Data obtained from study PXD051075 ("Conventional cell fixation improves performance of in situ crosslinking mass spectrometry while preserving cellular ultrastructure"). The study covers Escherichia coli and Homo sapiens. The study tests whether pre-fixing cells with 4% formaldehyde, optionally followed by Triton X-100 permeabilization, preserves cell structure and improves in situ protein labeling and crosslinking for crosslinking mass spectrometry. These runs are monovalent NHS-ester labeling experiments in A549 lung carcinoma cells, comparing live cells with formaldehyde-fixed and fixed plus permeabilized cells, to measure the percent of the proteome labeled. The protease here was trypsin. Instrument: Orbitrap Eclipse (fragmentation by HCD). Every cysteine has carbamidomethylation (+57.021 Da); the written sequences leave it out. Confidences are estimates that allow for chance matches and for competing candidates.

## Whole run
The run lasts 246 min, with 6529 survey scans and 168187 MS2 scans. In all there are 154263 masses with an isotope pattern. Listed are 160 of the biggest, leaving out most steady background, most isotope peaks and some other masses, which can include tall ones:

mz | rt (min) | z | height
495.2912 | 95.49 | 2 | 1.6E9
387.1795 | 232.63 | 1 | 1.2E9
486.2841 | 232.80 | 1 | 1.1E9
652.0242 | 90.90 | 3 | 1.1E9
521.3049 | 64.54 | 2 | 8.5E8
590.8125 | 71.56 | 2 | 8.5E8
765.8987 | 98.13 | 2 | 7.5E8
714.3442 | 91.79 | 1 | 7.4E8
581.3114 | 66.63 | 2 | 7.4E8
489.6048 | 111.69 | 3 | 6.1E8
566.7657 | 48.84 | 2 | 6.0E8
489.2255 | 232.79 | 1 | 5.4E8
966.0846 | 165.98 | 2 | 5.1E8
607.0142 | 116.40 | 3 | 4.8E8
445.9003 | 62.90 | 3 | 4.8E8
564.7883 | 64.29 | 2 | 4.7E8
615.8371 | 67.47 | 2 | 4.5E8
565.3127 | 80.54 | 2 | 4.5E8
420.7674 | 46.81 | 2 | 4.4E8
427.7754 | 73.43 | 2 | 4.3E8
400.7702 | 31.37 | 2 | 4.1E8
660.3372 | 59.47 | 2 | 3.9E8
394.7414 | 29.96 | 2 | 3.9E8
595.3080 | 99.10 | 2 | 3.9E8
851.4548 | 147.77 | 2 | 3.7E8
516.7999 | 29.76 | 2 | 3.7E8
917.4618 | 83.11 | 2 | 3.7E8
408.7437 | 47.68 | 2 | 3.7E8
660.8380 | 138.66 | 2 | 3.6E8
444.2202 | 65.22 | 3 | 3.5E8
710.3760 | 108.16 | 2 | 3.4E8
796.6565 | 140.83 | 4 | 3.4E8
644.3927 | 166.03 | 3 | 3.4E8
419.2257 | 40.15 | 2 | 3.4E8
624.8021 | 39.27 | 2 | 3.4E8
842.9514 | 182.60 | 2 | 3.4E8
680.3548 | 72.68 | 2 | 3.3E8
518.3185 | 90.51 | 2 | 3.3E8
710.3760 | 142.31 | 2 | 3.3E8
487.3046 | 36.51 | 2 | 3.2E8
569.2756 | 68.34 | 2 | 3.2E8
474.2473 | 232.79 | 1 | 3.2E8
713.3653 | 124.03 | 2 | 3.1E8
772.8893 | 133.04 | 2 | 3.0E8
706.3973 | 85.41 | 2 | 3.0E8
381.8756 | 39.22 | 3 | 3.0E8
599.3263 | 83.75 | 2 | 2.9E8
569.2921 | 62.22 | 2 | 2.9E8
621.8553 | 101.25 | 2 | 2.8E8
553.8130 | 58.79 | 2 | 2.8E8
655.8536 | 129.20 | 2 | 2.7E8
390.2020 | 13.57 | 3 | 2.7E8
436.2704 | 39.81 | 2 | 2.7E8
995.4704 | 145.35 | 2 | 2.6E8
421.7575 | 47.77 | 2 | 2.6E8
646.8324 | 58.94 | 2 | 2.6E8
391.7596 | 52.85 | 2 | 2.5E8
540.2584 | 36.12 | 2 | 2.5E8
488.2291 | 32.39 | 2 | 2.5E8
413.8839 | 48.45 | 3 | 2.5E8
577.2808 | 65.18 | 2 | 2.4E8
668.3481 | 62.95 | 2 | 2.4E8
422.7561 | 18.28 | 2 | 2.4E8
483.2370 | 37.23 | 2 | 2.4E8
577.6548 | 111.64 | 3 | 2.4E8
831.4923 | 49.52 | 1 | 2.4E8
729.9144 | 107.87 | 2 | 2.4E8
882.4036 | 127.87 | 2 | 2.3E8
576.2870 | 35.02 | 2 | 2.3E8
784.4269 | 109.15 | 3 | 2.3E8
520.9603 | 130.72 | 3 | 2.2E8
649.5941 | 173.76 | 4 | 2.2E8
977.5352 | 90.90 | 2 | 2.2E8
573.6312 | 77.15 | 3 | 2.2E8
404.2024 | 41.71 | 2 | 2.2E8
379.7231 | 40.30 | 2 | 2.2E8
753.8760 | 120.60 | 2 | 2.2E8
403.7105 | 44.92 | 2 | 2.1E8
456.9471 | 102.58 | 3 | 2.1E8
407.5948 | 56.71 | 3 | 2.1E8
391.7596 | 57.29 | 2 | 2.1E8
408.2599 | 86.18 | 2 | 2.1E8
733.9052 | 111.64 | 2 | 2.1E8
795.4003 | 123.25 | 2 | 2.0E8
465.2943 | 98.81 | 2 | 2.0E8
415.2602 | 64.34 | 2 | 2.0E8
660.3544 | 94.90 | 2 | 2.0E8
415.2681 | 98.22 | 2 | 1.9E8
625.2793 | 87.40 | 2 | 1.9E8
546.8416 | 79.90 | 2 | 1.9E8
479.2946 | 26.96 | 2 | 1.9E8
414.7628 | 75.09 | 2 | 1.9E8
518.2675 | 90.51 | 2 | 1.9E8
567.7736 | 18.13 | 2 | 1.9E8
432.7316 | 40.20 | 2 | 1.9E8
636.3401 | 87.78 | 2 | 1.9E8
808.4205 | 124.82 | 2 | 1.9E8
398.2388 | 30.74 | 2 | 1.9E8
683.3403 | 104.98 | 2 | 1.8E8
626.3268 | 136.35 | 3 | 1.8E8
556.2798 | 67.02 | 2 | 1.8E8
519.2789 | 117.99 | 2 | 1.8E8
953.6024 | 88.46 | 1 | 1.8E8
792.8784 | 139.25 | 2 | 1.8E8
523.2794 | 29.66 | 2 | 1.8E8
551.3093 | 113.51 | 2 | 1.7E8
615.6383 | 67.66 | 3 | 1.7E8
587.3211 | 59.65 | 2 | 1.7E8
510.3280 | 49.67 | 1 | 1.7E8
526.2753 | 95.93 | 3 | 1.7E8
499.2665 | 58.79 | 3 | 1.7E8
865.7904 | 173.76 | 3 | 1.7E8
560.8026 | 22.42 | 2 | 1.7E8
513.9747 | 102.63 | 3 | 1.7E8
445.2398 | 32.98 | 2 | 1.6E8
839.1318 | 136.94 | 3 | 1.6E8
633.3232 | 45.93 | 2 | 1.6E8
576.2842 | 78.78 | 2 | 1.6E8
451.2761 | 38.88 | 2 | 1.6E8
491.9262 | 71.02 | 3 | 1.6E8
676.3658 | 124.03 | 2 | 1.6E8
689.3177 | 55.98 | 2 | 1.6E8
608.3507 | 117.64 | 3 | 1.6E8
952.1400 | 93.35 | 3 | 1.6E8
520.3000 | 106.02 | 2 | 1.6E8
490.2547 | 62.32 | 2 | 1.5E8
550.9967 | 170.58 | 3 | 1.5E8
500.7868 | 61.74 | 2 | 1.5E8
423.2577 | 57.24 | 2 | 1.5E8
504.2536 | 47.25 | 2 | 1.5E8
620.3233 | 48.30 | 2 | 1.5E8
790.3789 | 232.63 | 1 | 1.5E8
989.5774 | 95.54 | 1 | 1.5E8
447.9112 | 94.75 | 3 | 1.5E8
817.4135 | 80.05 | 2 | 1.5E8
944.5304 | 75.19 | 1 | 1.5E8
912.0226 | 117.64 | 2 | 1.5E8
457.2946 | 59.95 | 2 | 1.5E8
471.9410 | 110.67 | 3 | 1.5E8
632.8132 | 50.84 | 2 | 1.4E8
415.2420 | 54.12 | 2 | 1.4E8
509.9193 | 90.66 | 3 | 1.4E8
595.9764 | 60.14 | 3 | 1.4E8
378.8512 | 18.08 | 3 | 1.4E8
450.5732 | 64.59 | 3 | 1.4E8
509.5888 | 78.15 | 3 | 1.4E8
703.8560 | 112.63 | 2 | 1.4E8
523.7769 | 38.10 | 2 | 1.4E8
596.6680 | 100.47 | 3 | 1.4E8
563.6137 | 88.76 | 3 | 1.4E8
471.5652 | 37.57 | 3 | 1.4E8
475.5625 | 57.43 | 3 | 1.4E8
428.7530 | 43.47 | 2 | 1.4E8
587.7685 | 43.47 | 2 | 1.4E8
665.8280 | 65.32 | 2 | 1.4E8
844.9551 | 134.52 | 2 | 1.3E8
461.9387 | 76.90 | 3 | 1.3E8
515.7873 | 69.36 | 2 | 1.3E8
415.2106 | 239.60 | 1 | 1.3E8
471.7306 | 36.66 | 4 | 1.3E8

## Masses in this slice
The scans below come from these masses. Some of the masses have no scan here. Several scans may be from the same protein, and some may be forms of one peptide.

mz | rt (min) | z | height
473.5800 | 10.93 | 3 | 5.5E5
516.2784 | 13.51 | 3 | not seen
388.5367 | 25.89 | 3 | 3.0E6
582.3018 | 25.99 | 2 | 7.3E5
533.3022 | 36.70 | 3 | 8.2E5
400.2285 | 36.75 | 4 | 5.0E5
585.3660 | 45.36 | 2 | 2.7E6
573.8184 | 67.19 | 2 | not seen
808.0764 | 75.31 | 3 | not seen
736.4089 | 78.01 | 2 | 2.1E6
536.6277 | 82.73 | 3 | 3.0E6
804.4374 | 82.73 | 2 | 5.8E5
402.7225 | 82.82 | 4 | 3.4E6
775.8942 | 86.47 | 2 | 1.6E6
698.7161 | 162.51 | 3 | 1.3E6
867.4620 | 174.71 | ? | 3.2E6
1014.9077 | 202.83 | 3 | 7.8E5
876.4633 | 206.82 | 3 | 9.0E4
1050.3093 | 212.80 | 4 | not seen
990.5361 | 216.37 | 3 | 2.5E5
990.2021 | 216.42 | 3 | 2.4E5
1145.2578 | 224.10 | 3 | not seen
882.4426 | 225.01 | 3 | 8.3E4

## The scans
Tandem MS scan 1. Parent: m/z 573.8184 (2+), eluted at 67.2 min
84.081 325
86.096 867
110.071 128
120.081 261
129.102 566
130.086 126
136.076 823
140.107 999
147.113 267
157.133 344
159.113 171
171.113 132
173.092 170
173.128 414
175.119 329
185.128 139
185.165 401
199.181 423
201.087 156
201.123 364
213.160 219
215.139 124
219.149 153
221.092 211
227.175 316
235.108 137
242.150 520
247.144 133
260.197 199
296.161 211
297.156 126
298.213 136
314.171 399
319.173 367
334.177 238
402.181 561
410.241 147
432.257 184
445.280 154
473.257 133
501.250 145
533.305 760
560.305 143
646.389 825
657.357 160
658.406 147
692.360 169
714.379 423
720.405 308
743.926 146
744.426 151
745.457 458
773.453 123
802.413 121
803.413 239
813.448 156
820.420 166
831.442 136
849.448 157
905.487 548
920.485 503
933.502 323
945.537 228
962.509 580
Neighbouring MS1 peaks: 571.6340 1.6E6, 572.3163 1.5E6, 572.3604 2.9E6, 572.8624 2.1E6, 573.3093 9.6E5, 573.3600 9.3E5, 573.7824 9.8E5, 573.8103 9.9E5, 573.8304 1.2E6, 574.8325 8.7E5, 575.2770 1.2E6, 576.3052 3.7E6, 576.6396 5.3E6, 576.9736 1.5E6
Proposed peptides: {"K(prop)GCVITISGR": "70%", "(prop)-KGCVITISGR": "20%"}
Positional isomers that this scan does not fully resolve.
Protein: Cytosolic acyl coenzyme A thioester hydrolase (ACOT7, O00154)
Assignments for the leading candidate: y1 175.119, y3 319.173, y4 432.257, y5 533.305, y6 646.389, y7 745.457, y8 905.487, y9 962.509, b2 242.150, b3 402.181, b4 501.250, a1 157.133, a4 473.257, imm. L/I 86.096

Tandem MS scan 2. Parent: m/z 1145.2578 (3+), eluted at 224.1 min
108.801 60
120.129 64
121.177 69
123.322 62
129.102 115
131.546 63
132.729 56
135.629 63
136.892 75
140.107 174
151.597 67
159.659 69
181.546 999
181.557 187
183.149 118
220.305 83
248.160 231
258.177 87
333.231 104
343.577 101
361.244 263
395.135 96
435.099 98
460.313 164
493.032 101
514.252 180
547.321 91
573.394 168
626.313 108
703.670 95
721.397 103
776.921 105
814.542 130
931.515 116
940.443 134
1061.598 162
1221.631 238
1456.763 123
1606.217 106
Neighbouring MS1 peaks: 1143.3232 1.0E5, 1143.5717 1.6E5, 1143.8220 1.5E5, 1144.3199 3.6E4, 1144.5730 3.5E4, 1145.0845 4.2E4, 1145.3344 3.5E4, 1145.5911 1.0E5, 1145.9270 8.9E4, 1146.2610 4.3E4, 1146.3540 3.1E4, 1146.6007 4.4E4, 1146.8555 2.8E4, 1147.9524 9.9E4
Proposed peptides: {"KEM(ox)IDFPYSFKPFFCLEKYLGGLFVLTK": "60%"}
Protein: ATP-binding cassette sub-family A member 13 (ABCA13, Q86UQ4), if the peptide is right
Assignments: y2 248.160, y3 361.244, y4 460.313, y1-H2O 129.102, y10-NH3++ 547.321

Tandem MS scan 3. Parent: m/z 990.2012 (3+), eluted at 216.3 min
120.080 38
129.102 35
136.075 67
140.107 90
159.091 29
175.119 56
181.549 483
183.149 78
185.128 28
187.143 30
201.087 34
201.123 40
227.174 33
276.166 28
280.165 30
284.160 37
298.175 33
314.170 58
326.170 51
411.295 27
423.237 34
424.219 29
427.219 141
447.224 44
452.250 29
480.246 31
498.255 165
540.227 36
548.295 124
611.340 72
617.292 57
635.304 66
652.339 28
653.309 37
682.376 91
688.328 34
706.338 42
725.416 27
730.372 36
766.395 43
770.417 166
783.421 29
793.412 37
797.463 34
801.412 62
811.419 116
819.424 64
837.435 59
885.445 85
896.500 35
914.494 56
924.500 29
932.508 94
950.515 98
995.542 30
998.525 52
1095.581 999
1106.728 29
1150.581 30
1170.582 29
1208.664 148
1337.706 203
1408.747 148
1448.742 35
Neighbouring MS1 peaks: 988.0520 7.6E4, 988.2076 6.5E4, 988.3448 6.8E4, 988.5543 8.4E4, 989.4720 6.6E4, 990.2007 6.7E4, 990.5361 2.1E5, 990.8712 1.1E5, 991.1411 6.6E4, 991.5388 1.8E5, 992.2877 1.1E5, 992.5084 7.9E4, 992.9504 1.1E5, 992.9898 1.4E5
Proposed peptides: {"ISTYSTIAIPSIEAIAELPLDYK(prop)FTR": "90%"}
Protein: 5'-nucleotidase domain-containing protein 1 (NT5DC1, Q5TFE4)
Assignments: y1 175.119, y2 276.166, y3 423.237, y5 770.417, y6 885.445, y7 998.525, y8 1095.581, y8++ 548.295, y9 1208.664, y10 1337.706, y11 1408.747, b2 201.123, b6 653.309, b7 766.395, b8 837.435, b9 950.515, b3-H2O 284.160, b4-H2O 447.224, b6-H2O 635.304, b8-H2O 819.424, b9-H2O 932.508, internal IA 185.128, internal EA 201.087, internal IPS-H2O 280.165, internal IPS 298.175, internal IEA 314.170, internal PLD 326.170, internal PSIE 427.219, internal PSIEA 498.255, internal PSIEAI 611.340, imm. F 120.080, imm. Y 136.075

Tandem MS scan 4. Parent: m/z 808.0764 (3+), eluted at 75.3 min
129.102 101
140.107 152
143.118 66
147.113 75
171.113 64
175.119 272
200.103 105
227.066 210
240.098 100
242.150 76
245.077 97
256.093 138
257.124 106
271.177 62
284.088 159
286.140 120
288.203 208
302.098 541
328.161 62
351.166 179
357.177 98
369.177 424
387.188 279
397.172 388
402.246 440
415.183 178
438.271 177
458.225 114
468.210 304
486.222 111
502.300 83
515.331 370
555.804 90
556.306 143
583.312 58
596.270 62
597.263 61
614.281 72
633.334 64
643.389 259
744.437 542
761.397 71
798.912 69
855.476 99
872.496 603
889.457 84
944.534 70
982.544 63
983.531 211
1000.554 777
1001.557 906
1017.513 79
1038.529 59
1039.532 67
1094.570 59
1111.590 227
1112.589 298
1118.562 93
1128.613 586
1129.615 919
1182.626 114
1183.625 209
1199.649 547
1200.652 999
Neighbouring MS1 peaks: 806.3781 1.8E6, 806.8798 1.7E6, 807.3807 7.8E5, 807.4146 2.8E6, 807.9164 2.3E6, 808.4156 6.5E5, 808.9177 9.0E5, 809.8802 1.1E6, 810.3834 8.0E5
Proposed peptides: {"GPVK(prop)PTGGPGGGGTQTQQQMNQLK": "40%"}
Protein: Probable ATP-dependent RNA helicase DDX6 (DDX6, P26196), if the peptide is right
Assignments: y1 147.113, y4 502.300, y5 633.334, y6 761.397, y7 889.457, y8 1017.513, y9 1118.562, b4 438.271, y1-H2O 129.102

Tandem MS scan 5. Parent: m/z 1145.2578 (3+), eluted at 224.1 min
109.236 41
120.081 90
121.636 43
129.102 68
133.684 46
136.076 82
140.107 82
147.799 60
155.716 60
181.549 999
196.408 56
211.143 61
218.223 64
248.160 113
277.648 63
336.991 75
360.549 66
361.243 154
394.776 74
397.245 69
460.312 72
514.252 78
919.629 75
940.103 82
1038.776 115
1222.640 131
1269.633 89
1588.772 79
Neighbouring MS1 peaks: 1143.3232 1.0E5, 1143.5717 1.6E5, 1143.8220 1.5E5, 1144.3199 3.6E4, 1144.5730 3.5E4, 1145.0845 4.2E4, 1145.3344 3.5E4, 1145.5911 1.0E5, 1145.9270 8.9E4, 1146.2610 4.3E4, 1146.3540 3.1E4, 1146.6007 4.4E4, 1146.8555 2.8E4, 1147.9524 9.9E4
Proposed peptides: {"KEM(ox)IDFPYSFKPFFCLEKYLGGLFVLTK": "60%"}
Protein: ATP-binding cassette sub-family A member 13 (ABCA13, Q86UQ4), if the peptide is right
Assignments: y2 248.160, y3 361.243, y4 460.312, y1-H2O 129.102, imm. F 120.081, imm. Y 136.076

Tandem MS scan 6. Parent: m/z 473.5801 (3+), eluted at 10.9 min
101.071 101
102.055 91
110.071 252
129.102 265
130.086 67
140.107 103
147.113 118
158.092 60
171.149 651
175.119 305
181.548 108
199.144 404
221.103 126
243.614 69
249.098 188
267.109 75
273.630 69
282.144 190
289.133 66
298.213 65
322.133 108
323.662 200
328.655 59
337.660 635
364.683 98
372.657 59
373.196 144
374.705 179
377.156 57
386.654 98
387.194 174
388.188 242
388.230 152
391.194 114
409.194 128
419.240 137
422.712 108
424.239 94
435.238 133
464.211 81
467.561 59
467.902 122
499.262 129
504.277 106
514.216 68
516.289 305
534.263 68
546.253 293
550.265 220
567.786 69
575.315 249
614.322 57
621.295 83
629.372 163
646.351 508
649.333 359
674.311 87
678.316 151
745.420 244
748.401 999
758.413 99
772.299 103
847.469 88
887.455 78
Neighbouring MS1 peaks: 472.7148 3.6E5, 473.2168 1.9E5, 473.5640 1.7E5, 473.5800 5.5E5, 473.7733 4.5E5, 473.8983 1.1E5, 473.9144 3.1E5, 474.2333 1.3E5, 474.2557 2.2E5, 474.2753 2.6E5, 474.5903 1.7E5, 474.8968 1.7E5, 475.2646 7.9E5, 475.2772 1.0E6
Proposed peptides: {"HRDHQVAALSER": "99%"}
Protein: E3 ubiquitin-protein ligase Midline-1 (MID1, O15344)
Assignments: y1 175.119, y3 391.194, y4 504.277, y5 575.315, y6 646.351, y7 745.420, b3 409.194, b4 546.253, b4++ 273.630, b5 674.311, b5++ 337.660, b6++ 387.194, b7++ 422.712, y1-NH3 158.092, b5-H2O++ 328.655, prec-NH3+++ 467.902, imm. Q 101.071, imm. E 102.055, imm. H 110.071
Looks chimeric with: EHQHEEIQNVR/3 at m/z 473.56, with b2 267.109, y3 388.230, y4 516.289, y5 629.372, y6 758.413, y7 887.455

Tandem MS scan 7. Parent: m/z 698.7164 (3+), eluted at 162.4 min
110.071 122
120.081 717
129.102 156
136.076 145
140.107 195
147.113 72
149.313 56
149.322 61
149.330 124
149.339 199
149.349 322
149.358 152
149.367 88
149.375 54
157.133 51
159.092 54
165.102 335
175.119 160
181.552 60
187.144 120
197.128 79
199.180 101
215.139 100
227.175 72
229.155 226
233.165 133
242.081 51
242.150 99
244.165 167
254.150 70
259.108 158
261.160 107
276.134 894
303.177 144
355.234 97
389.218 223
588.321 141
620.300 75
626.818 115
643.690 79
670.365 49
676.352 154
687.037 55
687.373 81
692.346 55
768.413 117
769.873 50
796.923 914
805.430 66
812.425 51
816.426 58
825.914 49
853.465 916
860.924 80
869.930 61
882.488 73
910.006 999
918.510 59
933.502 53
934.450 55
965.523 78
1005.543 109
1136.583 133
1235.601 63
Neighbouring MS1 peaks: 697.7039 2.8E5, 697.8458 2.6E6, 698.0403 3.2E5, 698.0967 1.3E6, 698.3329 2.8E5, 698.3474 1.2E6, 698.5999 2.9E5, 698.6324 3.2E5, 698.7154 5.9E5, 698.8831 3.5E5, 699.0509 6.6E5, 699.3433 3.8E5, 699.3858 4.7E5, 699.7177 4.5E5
Proposed peptides: {"FQILGK(prop)VYSVLSDREQR": "90%"}
Protein: DnaJ homolog subfamily C member 9 (DNAJC9, Q8WXX5)
Assignments: y1 175.119, y2 303.177, y4 588.321, y10++ 626.818, y11++ 676.352, y12++ 768.413, y13++ 796.923, y14++ 853.465, y15++ 910.006, b2 276.134, b3 389.218, y10-NH3 1235.601, y16-NH3++ 965.523, b2-NH3 259.108, internal IL-CO 199.180, internal IL 227.175, internal QI 242.150, internal QIL 355.234, imm. F 120.081, imm. Y 136.076

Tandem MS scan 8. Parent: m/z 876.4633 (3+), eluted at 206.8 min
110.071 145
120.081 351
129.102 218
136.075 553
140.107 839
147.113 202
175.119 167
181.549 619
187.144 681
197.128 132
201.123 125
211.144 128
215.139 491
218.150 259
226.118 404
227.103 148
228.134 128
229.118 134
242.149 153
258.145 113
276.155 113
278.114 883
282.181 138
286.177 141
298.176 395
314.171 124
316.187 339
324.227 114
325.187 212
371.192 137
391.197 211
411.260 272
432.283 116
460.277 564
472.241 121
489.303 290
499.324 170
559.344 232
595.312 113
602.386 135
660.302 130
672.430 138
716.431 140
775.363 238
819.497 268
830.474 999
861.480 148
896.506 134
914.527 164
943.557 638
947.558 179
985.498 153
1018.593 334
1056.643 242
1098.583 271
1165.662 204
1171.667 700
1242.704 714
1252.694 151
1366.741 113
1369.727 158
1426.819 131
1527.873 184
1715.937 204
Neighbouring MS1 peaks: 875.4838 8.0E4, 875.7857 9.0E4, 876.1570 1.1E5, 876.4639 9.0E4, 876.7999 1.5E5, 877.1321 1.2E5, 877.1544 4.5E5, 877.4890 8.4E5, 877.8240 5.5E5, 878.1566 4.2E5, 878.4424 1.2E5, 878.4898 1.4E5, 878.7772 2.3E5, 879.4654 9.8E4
Proposed peptides: {"YNLPESAPLIYNSFAQFLVK(prop)EK": "90%"}
Protein: 5'-nucleotidase domain-containing protein 1 (NT5DC1, Q5TFE4)
Assignments: y1 147.113, y2 276.155, y3 460.277, y4 559.344, y5 672.430, y6 819.497, y7 947.558, y8 1018.593, y9 1165.662, y10 1252.694, y11 1366.741, b2 278.114, b3 391.197, b7 775.363, b9 985.498, b10 1098.583, y1-H2O 129.102, y2-H2O 258.145, internal APL 282.181, internal PLI 324.227, internal NLP 325.187, internal PESAPL 595.312, imm. F 120.081, imm. Y 136.075

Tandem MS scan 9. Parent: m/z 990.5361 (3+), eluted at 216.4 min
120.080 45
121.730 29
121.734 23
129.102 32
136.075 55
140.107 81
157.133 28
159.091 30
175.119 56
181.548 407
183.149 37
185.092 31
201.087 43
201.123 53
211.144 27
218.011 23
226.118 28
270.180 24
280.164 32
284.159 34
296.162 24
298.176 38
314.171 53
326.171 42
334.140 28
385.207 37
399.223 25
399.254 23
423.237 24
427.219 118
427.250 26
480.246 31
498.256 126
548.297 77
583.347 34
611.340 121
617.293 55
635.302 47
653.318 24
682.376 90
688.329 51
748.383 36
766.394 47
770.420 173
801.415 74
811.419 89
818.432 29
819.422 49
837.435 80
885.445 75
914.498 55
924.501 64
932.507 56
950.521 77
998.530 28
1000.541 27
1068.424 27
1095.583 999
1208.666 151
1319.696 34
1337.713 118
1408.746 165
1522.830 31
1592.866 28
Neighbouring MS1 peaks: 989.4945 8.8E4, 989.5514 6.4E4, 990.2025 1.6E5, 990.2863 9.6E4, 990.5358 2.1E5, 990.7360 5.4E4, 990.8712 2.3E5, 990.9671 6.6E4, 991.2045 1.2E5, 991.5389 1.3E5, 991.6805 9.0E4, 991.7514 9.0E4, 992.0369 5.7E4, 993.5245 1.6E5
Proposed peptides: {"ISTYSTIAIPSIEAIAELPLDYK(prop)FTR as its M+1 isotope": "90%"}
Protein: 5'-nucleotidase domain-containing protein 1 (NT5DC1, Q5TFE4)
Assignments: y1 175.119, y3 423.237, y5 770.420, y6 885.445, y7 998.530, y8 1095.583, y8++ 548.297, y9 1208.666, y10 1337.713, y11 1408.746, y13 1592.866, b2 201.123, b6 653.318, b7 766.394, b8 837.435, b9 950.521, y10-H2O 1319.696, b3-H2O 284.159, b6-H2O 635.302, b7-H2O 748.383, b8-H2O 819.422, b9-H2O 932.507, internal IP-CO 183.149, internal PS 185.092, internal EA 201.087, internal IP 211.144, internal IPS-H2O 280.164, internal IEA-H2O 296.162, internal IPS 298.176, internal IEA 314.171, internal PLD 326.171, internal EAIA 385.207, internal PSIE 427.219, internal PSIEA 498.256, internal PSIEAI 611.340, imm. F 120.080, imm. Y 136.075

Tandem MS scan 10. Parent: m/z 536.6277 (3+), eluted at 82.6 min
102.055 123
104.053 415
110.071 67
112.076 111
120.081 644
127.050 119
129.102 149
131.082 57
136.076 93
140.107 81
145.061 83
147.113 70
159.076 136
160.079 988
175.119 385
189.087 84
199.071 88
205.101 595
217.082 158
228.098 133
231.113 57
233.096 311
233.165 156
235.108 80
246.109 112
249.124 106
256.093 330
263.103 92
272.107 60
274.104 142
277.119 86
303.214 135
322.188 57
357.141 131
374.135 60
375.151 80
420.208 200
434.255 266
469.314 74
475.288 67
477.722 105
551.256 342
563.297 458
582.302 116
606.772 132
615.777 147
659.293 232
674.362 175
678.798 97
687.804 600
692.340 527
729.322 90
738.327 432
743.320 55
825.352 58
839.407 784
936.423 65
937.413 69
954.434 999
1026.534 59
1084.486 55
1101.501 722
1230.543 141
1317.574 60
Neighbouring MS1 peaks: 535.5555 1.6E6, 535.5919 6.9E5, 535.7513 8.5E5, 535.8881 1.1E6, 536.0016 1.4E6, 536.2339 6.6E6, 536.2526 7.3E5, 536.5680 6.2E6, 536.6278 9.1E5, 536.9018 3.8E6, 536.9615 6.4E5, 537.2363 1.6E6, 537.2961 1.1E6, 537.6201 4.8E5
Proposed peptides: {"FLK(prop)HWDHLTQVK": "40%"}
Protein: Enoyl-CoA hydratase, mitochondrial (ECHS1, P30084), if the peptide is right
Assignments: y1 147.113, y4 475.288, y8 1026.534, y9++ 582.302, y10++ 674.362, y1-H2O 129.102, a2 233.165, imm. H 110.071, imm. F 120.081

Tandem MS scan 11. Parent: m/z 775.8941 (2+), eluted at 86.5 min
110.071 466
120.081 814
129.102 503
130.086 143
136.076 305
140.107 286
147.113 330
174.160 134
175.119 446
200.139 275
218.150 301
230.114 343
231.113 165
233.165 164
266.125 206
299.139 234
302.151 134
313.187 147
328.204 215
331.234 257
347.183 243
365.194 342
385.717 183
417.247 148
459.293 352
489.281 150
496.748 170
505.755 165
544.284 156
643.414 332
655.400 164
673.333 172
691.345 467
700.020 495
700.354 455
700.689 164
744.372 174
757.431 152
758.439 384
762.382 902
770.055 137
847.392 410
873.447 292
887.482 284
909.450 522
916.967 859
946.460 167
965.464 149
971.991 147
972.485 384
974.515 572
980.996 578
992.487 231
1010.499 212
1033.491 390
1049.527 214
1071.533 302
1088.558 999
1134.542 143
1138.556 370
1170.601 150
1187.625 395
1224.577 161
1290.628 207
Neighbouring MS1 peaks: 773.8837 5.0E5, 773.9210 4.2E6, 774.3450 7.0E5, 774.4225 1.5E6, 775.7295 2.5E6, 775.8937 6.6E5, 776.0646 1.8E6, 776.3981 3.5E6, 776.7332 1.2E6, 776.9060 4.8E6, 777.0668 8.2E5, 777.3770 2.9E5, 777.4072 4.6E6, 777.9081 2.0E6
Proposed peptides: {"LFSGLSVSSEGPSQR": "90%"}
Protein: Disks large-associated protein 5 (DLGAP5, Q15398)
Assignments: y1 175.119, y5 544.284, y6 673.333, y8 847.392, y9 946.460, y10 1033.491, y13 1290.628, a2 233.165, imm. F 120.081

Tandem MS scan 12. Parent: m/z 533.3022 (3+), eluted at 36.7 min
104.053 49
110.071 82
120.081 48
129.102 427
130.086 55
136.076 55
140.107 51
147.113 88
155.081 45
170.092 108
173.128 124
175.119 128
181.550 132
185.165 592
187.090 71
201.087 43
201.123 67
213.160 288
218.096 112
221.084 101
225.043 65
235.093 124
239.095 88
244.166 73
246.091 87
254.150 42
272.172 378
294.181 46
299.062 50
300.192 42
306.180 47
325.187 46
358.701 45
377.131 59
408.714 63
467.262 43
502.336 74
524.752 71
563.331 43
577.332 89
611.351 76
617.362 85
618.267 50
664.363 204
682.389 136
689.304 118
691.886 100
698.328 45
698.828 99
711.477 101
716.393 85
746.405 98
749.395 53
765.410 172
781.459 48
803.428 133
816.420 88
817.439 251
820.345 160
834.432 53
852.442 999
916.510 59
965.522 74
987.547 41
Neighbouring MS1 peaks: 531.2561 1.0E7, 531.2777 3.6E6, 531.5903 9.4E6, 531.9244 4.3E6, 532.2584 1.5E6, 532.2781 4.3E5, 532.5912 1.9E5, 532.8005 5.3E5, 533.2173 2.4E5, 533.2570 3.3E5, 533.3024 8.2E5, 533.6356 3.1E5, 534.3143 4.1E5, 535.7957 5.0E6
Proposed peptides: {"KSPGVAAAVAEDGGLKK": "99%"}
Protein: DCN1-like protein 5 (DCUN1D5, Q9BTE7)
Assignments: y1 147.113, y5 502.336, y6 617.362, y7 746.405, y8 817.439, y9 916.510, y10 987.547, y15++ 691.886, b7 611.351, b7++ 306.180, b8 682.389, b9 781.459, y1-H2O 129.102, y1-NH3 130.086
Looks chimeric with: VLSTSSTLTR/2 at m/z 532.80, with y1 175.119, b2 213.160, b3 300.192, y5 577.332, y6 664.363, y7 765.410, y8 852.442, y9 965.522

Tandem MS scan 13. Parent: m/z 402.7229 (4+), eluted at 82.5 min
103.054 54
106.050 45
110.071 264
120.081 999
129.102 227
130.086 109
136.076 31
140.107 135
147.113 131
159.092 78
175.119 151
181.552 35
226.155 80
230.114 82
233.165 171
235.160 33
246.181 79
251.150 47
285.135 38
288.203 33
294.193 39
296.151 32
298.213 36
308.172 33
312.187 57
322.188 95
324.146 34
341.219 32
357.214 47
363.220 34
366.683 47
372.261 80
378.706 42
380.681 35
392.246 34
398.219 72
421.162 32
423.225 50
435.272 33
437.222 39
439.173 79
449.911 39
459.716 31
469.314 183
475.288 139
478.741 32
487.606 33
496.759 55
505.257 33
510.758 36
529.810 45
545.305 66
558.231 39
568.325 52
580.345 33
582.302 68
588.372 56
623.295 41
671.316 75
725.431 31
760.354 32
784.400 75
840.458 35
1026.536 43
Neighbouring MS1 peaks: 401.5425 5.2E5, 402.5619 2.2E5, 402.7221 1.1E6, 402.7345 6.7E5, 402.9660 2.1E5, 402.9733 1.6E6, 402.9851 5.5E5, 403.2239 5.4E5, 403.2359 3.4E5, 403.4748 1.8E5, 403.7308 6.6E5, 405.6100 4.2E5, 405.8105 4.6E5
Proposed peptides: {"FLK(prop)HWDHLTQVK": "85%"}
Protein: Enoyl-CoA hydratase, mitochondrial (ECHS1, P30084)
Assignments: y1 147.113, y2 246.181, y4 475.288, y5 588.372, y6 725.431, y6++ 363.220, y7 840.458, y8 1026.536, y9++ 582.302, y10+++ 449.911, y11+++ 487.606, b7++ 510.758, y1-H2O 129.102, y1-NH3 130.086, y3-NH3 357.214, y8-NH3++ 505.257, a2 233.165, prec-H2O++++ 398.219, internal TQ 230.114, internal HL 251.150, internal K(prop)H-CO 294.193, internal HW-CO 296.151, internal LK(prop) 298.213, internal K(prop)H 322.188, internal HW 324.146, internal LK(prop)H 435.272, internal HWD 439.173, internal K(prop)HWD 623.295, imm. H 110.071, imm. F 120.081, imm. W 159.092

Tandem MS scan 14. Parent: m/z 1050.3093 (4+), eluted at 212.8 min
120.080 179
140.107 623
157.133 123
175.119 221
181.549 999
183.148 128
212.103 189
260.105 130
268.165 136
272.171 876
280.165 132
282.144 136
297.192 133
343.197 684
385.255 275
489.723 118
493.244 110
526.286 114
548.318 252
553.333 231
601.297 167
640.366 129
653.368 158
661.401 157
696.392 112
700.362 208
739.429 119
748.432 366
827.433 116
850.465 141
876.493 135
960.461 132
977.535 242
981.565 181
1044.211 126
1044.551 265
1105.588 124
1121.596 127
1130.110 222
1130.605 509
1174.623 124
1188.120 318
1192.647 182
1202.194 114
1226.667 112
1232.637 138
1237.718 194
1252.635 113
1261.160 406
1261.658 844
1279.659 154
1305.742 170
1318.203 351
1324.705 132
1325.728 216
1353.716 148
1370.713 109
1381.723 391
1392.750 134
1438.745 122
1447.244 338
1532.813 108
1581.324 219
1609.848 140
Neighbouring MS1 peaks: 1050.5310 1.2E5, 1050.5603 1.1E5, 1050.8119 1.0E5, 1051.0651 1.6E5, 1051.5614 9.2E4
Proposed peptides: unassigned

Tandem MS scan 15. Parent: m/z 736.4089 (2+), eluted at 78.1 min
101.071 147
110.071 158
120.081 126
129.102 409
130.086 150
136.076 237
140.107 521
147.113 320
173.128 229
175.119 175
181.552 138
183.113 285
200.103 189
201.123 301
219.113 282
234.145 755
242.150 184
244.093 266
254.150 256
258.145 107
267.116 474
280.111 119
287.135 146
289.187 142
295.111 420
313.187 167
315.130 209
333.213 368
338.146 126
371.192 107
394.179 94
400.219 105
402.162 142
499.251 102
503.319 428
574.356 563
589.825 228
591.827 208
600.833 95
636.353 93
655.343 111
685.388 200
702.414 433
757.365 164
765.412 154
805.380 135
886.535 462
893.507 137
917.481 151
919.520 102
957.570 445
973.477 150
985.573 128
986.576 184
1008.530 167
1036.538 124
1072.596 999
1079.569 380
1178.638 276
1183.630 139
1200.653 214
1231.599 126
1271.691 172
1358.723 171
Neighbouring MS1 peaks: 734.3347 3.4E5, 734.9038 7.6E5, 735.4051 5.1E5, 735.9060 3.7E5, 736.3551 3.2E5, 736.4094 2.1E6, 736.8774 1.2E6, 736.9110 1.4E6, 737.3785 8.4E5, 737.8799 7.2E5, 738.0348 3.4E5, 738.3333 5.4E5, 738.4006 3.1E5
Proposed peptides: {"ISAQDAK(prop)QAGLVSK": "90%"}
Protein: Enoyl-CoA hydratase, mitochondrial (ECHS1, P30084)
Assignments: y1 147.113, y2 234.145, y3 333.213, y5 503.319, y6 574.356, y7 702.414, y8 886.535, y9 957.570, y10 1072.596, y11 1200.653, y11++ 600.833, y12 1271.691, y12++ 636.353, y13 1358.723, b2 201.123, b4 400.219, y1-H2O 129.102, y1-NH3 130.086, y7-NH3 685.388, y11-NH3 1183.630, y11-H2O++ 591.827, b2-H2O 183.113, b3-H2O 254.150, a2 173.128, internal AQ 200.103, internal AGL 242.150, internal QD 244.093, internal SAQ 287.135, internal K(prop)Q 313.187, internal AQD 315.130, internal DAK(prop) 371.192, internal SAQD 402.162, internal QDAK(prop) 499.251, imm. Q 101.071

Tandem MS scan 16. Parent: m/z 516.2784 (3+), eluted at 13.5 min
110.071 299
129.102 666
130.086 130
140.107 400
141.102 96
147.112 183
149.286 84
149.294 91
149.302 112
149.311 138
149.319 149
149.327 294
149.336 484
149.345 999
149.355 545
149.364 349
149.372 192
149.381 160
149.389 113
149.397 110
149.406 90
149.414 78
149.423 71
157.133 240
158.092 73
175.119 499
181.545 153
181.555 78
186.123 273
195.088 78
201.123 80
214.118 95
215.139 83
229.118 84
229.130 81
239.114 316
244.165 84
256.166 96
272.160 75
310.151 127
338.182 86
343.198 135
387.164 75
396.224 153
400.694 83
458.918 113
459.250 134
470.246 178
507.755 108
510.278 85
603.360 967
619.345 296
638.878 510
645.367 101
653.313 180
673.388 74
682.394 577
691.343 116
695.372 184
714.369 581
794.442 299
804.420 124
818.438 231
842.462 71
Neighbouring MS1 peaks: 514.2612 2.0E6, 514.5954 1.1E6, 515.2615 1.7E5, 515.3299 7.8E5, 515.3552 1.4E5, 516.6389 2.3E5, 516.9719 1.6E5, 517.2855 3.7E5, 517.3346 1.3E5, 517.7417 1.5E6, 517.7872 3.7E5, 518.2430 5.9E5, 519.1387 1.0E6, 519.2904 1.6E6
Proposed peptides: {"ATHPNK(prop)KPFTGHR": "35%"}
Protein: E3 ubiquitin-protein ligase Midline-1 (MID1, O15344), if the peptide is right
Assignments: y1 175.119, y4 470.246, y6 714.369, y7 842.462, y10++ 619.345, y11+++ 458.918, b3 310.151, y1-NH3 158.092, prec-H2O+++ 510.278, imm. H 110.071, y11+++ M+1 459.250

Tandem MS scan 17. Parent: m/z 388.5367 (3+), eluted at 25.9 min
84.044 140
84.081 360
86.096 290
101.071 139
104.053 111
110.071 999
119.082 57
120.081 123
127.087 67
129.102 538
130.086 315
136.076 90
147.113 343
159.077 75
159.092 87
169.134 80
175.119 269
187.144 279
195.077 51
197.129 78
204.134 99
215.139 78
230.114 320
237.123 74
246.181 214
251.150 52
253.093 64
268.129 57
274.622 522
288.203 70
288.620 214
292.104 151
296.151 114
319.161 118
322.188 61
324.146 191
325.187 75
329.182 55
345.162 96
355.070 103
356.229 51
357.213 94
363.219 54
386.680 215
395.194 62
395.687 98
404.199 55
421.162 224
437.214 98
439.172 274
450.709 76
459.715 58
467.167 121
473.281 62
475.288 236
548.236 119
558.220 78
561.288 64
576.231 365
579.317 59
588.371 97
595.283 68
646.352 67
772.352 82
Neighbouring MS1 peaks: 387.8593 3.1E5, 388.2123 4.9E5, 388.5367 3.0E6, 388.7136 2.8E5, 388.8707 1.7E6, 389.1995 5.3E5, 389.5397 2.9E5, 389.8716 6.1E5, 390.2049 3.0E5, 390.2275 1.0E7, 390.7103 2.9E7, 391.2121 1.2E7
Against scan 13, the neutral mass is about 444.27 Da lighter. Shared peaks include scan 13's y1, y2, y4, y5 and y6++. Moved by the same mass, divided by the ion's charge: scan 13's b7++ to 288.620 (b4++ here).
Proposed peptides: {"HWDHLTQVK": "99%"}
Protein: Enoyl-CoA hydratase, mitochondrial (ECHS1, P30084)
Assignments: y1 147.113, y2 246.181, y4 475.288, y5 588.371, y6++ 363.219, b2 324.146, b3 439.172, b4 576.231, b4++ 288.620, b5++ 345.162, b6++ 395.687, b7++ 459.715, y1-H2O 129.102, y1-NH3 130.086, y3-H2O 356.229, y3-NH3 357.213, b3-H2O 421.162, b4-H2O 558.220, b6-H2O 772.352, b6-H2O++ 386.680, b7-H2O++ 450.709, a2 296.151, a4 548.236, internal LT-CO 187.144, internal LT-H2O 197.129, internal LT 215.139, internal TQ 230.114, internal HL 251.150, internal DH 253.093, internal TQV 329.182, imm. Q-NH3 84.044, imm. K-NH3 84.081, imm. L/I 86.096, imm. Q 101.071, imm. H 110.071, imm. W 159.092

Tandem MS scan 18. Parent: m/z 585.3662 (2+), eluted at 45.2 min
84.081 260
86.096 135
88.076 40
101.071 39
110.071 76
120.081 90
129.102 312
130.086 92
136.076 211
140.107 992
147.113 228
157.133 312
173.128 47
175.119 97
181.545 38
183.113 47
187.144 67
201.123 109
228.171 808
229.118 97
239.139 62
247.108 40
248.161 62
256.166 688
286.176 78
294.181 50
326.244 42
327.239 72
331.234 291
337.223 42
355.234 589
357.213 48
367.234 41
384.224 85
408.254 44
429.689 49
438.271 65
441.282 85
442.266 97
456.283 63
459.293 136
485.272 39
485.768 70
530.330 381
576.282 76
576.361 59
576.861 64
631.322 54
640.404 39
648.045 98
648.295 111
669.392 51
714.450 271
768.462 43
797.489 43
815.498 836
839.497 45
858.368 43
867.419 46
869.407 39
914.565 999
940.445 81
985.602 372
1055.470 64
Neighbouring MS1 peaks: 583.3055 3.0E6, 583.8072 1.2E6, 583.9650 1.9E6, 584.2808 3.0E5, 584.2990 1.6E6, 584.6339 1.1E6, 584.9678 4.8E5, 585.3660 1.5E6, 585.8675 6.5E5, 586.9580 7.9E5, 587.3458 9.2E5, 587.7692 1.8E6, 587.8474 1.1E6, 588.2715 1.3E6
Proposed peptides: {"K(prop)VVSGIASKPK": "40%"}
Protein: Disks large-associated protein 5 (DLGAP5, Q15398), if the peptide is right
Assignments: y1 147.113, y4 459.293, y5 530.330, y10 985.602, b6 640.404, y1-H2O 129.102, y1-NH3 130.086, y3-NH3 355.234, y4-H2O 441.282, y4-NH3 442.266, a1 157.133, prec-H2O++ 576.361, internal VVS 286.176, internal VSGI 357.213, internal ASKP 384.224, imm. K-NH3 84.081, imm. L/I 86.096, prec-H2O++ M+1 576.861

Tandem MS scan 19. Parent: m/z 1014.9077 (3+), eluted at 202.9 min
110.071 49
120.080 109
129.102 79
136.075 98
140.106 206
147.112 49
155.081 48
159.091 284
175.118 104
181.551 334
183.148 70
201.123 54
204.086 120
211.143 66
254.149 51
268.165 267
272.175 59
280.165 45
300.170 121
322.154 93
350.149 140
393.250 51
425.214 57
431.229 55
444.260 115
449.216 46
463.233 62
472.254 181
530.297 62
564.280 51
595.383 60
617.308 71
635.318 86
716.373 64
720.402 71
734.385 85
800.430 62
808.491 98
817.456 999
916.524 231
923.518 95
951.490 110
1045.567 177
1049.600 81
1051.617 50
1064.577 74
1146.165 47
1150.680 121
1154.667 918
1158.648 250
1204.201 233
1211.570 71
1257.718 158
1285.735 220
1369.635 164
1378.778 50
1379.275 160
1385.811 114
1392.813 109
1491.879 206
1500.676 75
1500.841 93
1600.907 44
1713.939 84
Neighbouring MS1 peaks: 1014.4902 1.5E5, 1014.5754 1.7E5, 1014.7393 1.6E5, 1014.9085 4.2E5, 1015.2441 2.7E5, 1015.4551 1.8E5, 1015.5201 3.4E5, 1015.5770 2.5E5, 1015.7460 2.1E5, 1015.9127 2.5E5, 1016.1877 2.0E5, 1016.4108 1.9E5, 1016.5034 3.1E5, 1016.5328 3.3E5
Proposed peptides: {"ATLWYVPLSLK(prop)NVDKVLEVPPVVYSR as its M+1 isotope": "90%"}
Protein: Cytosolic acyl coenzyme A thioester hydrolase (ACOT7, O00154)
Assignments: y1 175.118, y3 425.214, y6 720.402, y7 817.456, y8 916.524, y9 1045.567, y10 1158.648, y11 1257.718, y12 1385.811, y13 1500.841, y15 1713.939, y18++ 1049.600, y20++ 1154.667, y21++ 1204.201, y22++ 1285.735, y23++ 1378.778, b4 472.254, b5 635.318, b6 734.385, y7-NH3 800.430, b2-H2O 155.081, b3-H2O 268.165, b5-H2O 617.308, b6-H2O 716.373, a4 444.260, internal PL-CO 183.148, internal LS 201.123, internal PL 211.143, internal LW-CO 272.175, internal LW 300.170, internal WY-CO 322.154, internal WY 350.149, internal VPPV 393.250, internal WYV 449.216, internal LWY 463.233, internal TLWY 564.280, internal PLSLK(prop) 595.383, imm. Y 136.075, imm. W 159.091, y23++ M+1 1379.275

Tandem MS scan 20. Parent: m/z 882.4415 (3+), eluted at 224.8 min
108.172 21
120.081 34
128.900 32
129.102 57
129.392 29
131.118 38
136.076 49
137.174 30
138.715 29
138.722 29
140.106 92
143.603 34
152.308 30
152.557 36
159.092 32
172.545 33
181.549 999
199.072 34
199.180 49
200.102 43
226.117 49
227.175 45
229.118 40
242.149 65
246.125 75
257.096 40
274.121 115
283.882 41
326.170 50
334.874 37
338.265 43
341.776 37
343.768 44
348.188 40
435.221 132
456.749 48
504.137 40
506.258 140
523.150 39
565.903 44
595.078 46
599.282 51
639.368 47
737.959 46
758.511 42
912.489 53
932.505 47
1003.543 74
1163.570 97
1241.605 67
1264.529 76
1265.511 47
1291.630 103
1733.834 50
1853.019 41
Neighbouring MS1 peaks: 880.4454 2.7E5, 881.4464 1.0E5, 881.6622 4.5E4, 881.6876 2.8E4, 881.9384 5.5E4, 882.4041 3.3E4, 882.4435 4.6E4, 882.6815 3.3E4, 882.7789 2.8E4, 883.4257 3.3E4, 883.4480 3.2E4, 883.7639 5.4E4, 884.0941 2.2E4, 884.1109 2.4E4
Proposed peptides: {"ICPVETLVEEAIQCAEK(prop)IASNSK": "90%"}
Protein: Enoyl-CoA hydratase, mitochondrial (ECHS1, P30084)
Assignments: y3 348.188, y4 435.221, y5 506.258, y8 932.505, y9 1003.543, y10 1163.570, y11 1291.630, y15 1733.834, b2 274.121, b5 599.282, b8 912.489, b11 1241.605, y1-H2O 129.102, a2 246.125, internal PVE 326.170, internal PVETLV 639.368

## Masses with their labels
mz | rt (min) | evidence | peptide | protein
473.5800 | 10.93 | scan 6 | HRDHQVAALSER | MID1
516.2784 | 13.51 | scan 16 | ATHPNK(prop)KPFTGHR (only a guess) | MID1, if the peptide is right
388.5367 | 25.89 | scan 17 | HWDHLTQVK | ECHS1
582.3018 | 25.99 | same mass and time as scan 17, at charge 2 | HWDHLTQVK | ECHS1
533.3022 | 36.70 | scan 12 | KSPGVAAAVAEDGGLKK | DCUN1D5
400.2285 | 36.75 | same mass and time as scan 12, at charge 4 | KSPGVAAAVAEDGGLKK | DCUN1D5
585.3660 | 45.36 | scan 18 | K(prop)VVSGIASKPK (only a guess) | DLGAP5, if the peptide is right
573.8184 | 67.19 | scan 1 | K(prop)GCVITISGR (site uncertain) | ACOT7
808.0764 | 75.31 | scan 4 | GPVK(prop)PTGGPGGGGTQTQQQMNQLK (only a guess) | DDX6, if the peptide is right
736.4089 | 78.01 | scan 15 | ISAQDAK(prop)QAGLVSK | ECHS1
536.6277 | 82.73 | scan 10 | FLK(prop)HWDHLTQVK (only a guess) | ECHS1, if the peptide is right
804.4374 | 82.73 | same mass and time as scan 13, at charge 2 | FLK(prop)HWDHLTQVK | ECHS1
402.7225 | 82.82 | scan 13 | FLK(prop)HWDHLTQVK | ECHS1
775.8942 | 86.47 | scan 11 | LFSGLSVSSEGPSQR | DLGAP5
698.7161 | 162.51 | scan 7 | FQILGK(prop)VYSVLSDREQR | DNAJC9
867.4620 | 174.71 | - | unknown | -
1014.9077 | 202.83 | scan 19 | ATLWYVPLSLK(prop)NVDKVLEVPPVVYSR as its M+1 isotope | ACOT7
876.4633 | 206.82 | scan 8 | YNLPESAPLIYNSFAQFLVK(prop)EK | NT5DC1
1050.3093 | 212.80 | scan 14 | unknown | -
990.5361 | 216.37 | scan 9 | ISTYSTIAIPSIEAIAELPLDYK(prop)FTR as its M+1 isotope | NT5DC1
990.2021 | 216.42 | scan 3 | ISTYSTIAIPSIEAIAELPLDYK(prop)FTR | NT5DC1
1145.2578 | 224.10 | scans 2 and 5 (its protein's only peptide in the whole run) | KEM(ox)IDFPYSFKPFFCLEKYLGGLFVLTK (uncertain) | ABCA13, if the peptide is right (rests on one peptide)
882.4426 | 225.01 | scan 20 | ICPVETLVEEAIQCAEK(prop)IASNSK | ECHS1

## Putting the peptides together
- Scans 1 and 19: 2 peptides of Cytosolic acyl coenzyme A thioester hydrolase (ACOT7, O00154). These scans cover residues 158-183 and 286-295 of its 380 residues.
- Scans 3, 8 and 9: 2 peptides of 5'-nucleotidase domain-containing protein 1 (NT5DC1, Q5TFE4). These scans cover residues 24-45 and 402-427 of its 455 residues.
- Scans 13, 15, 17 and 20: 4 peptides of Enoyl-CoA hydratase, mitochondrial (ECHS1, P30084). These scans cover residues 116-127 and 198-234 of its 290 residues. Scan 10 may belong here too.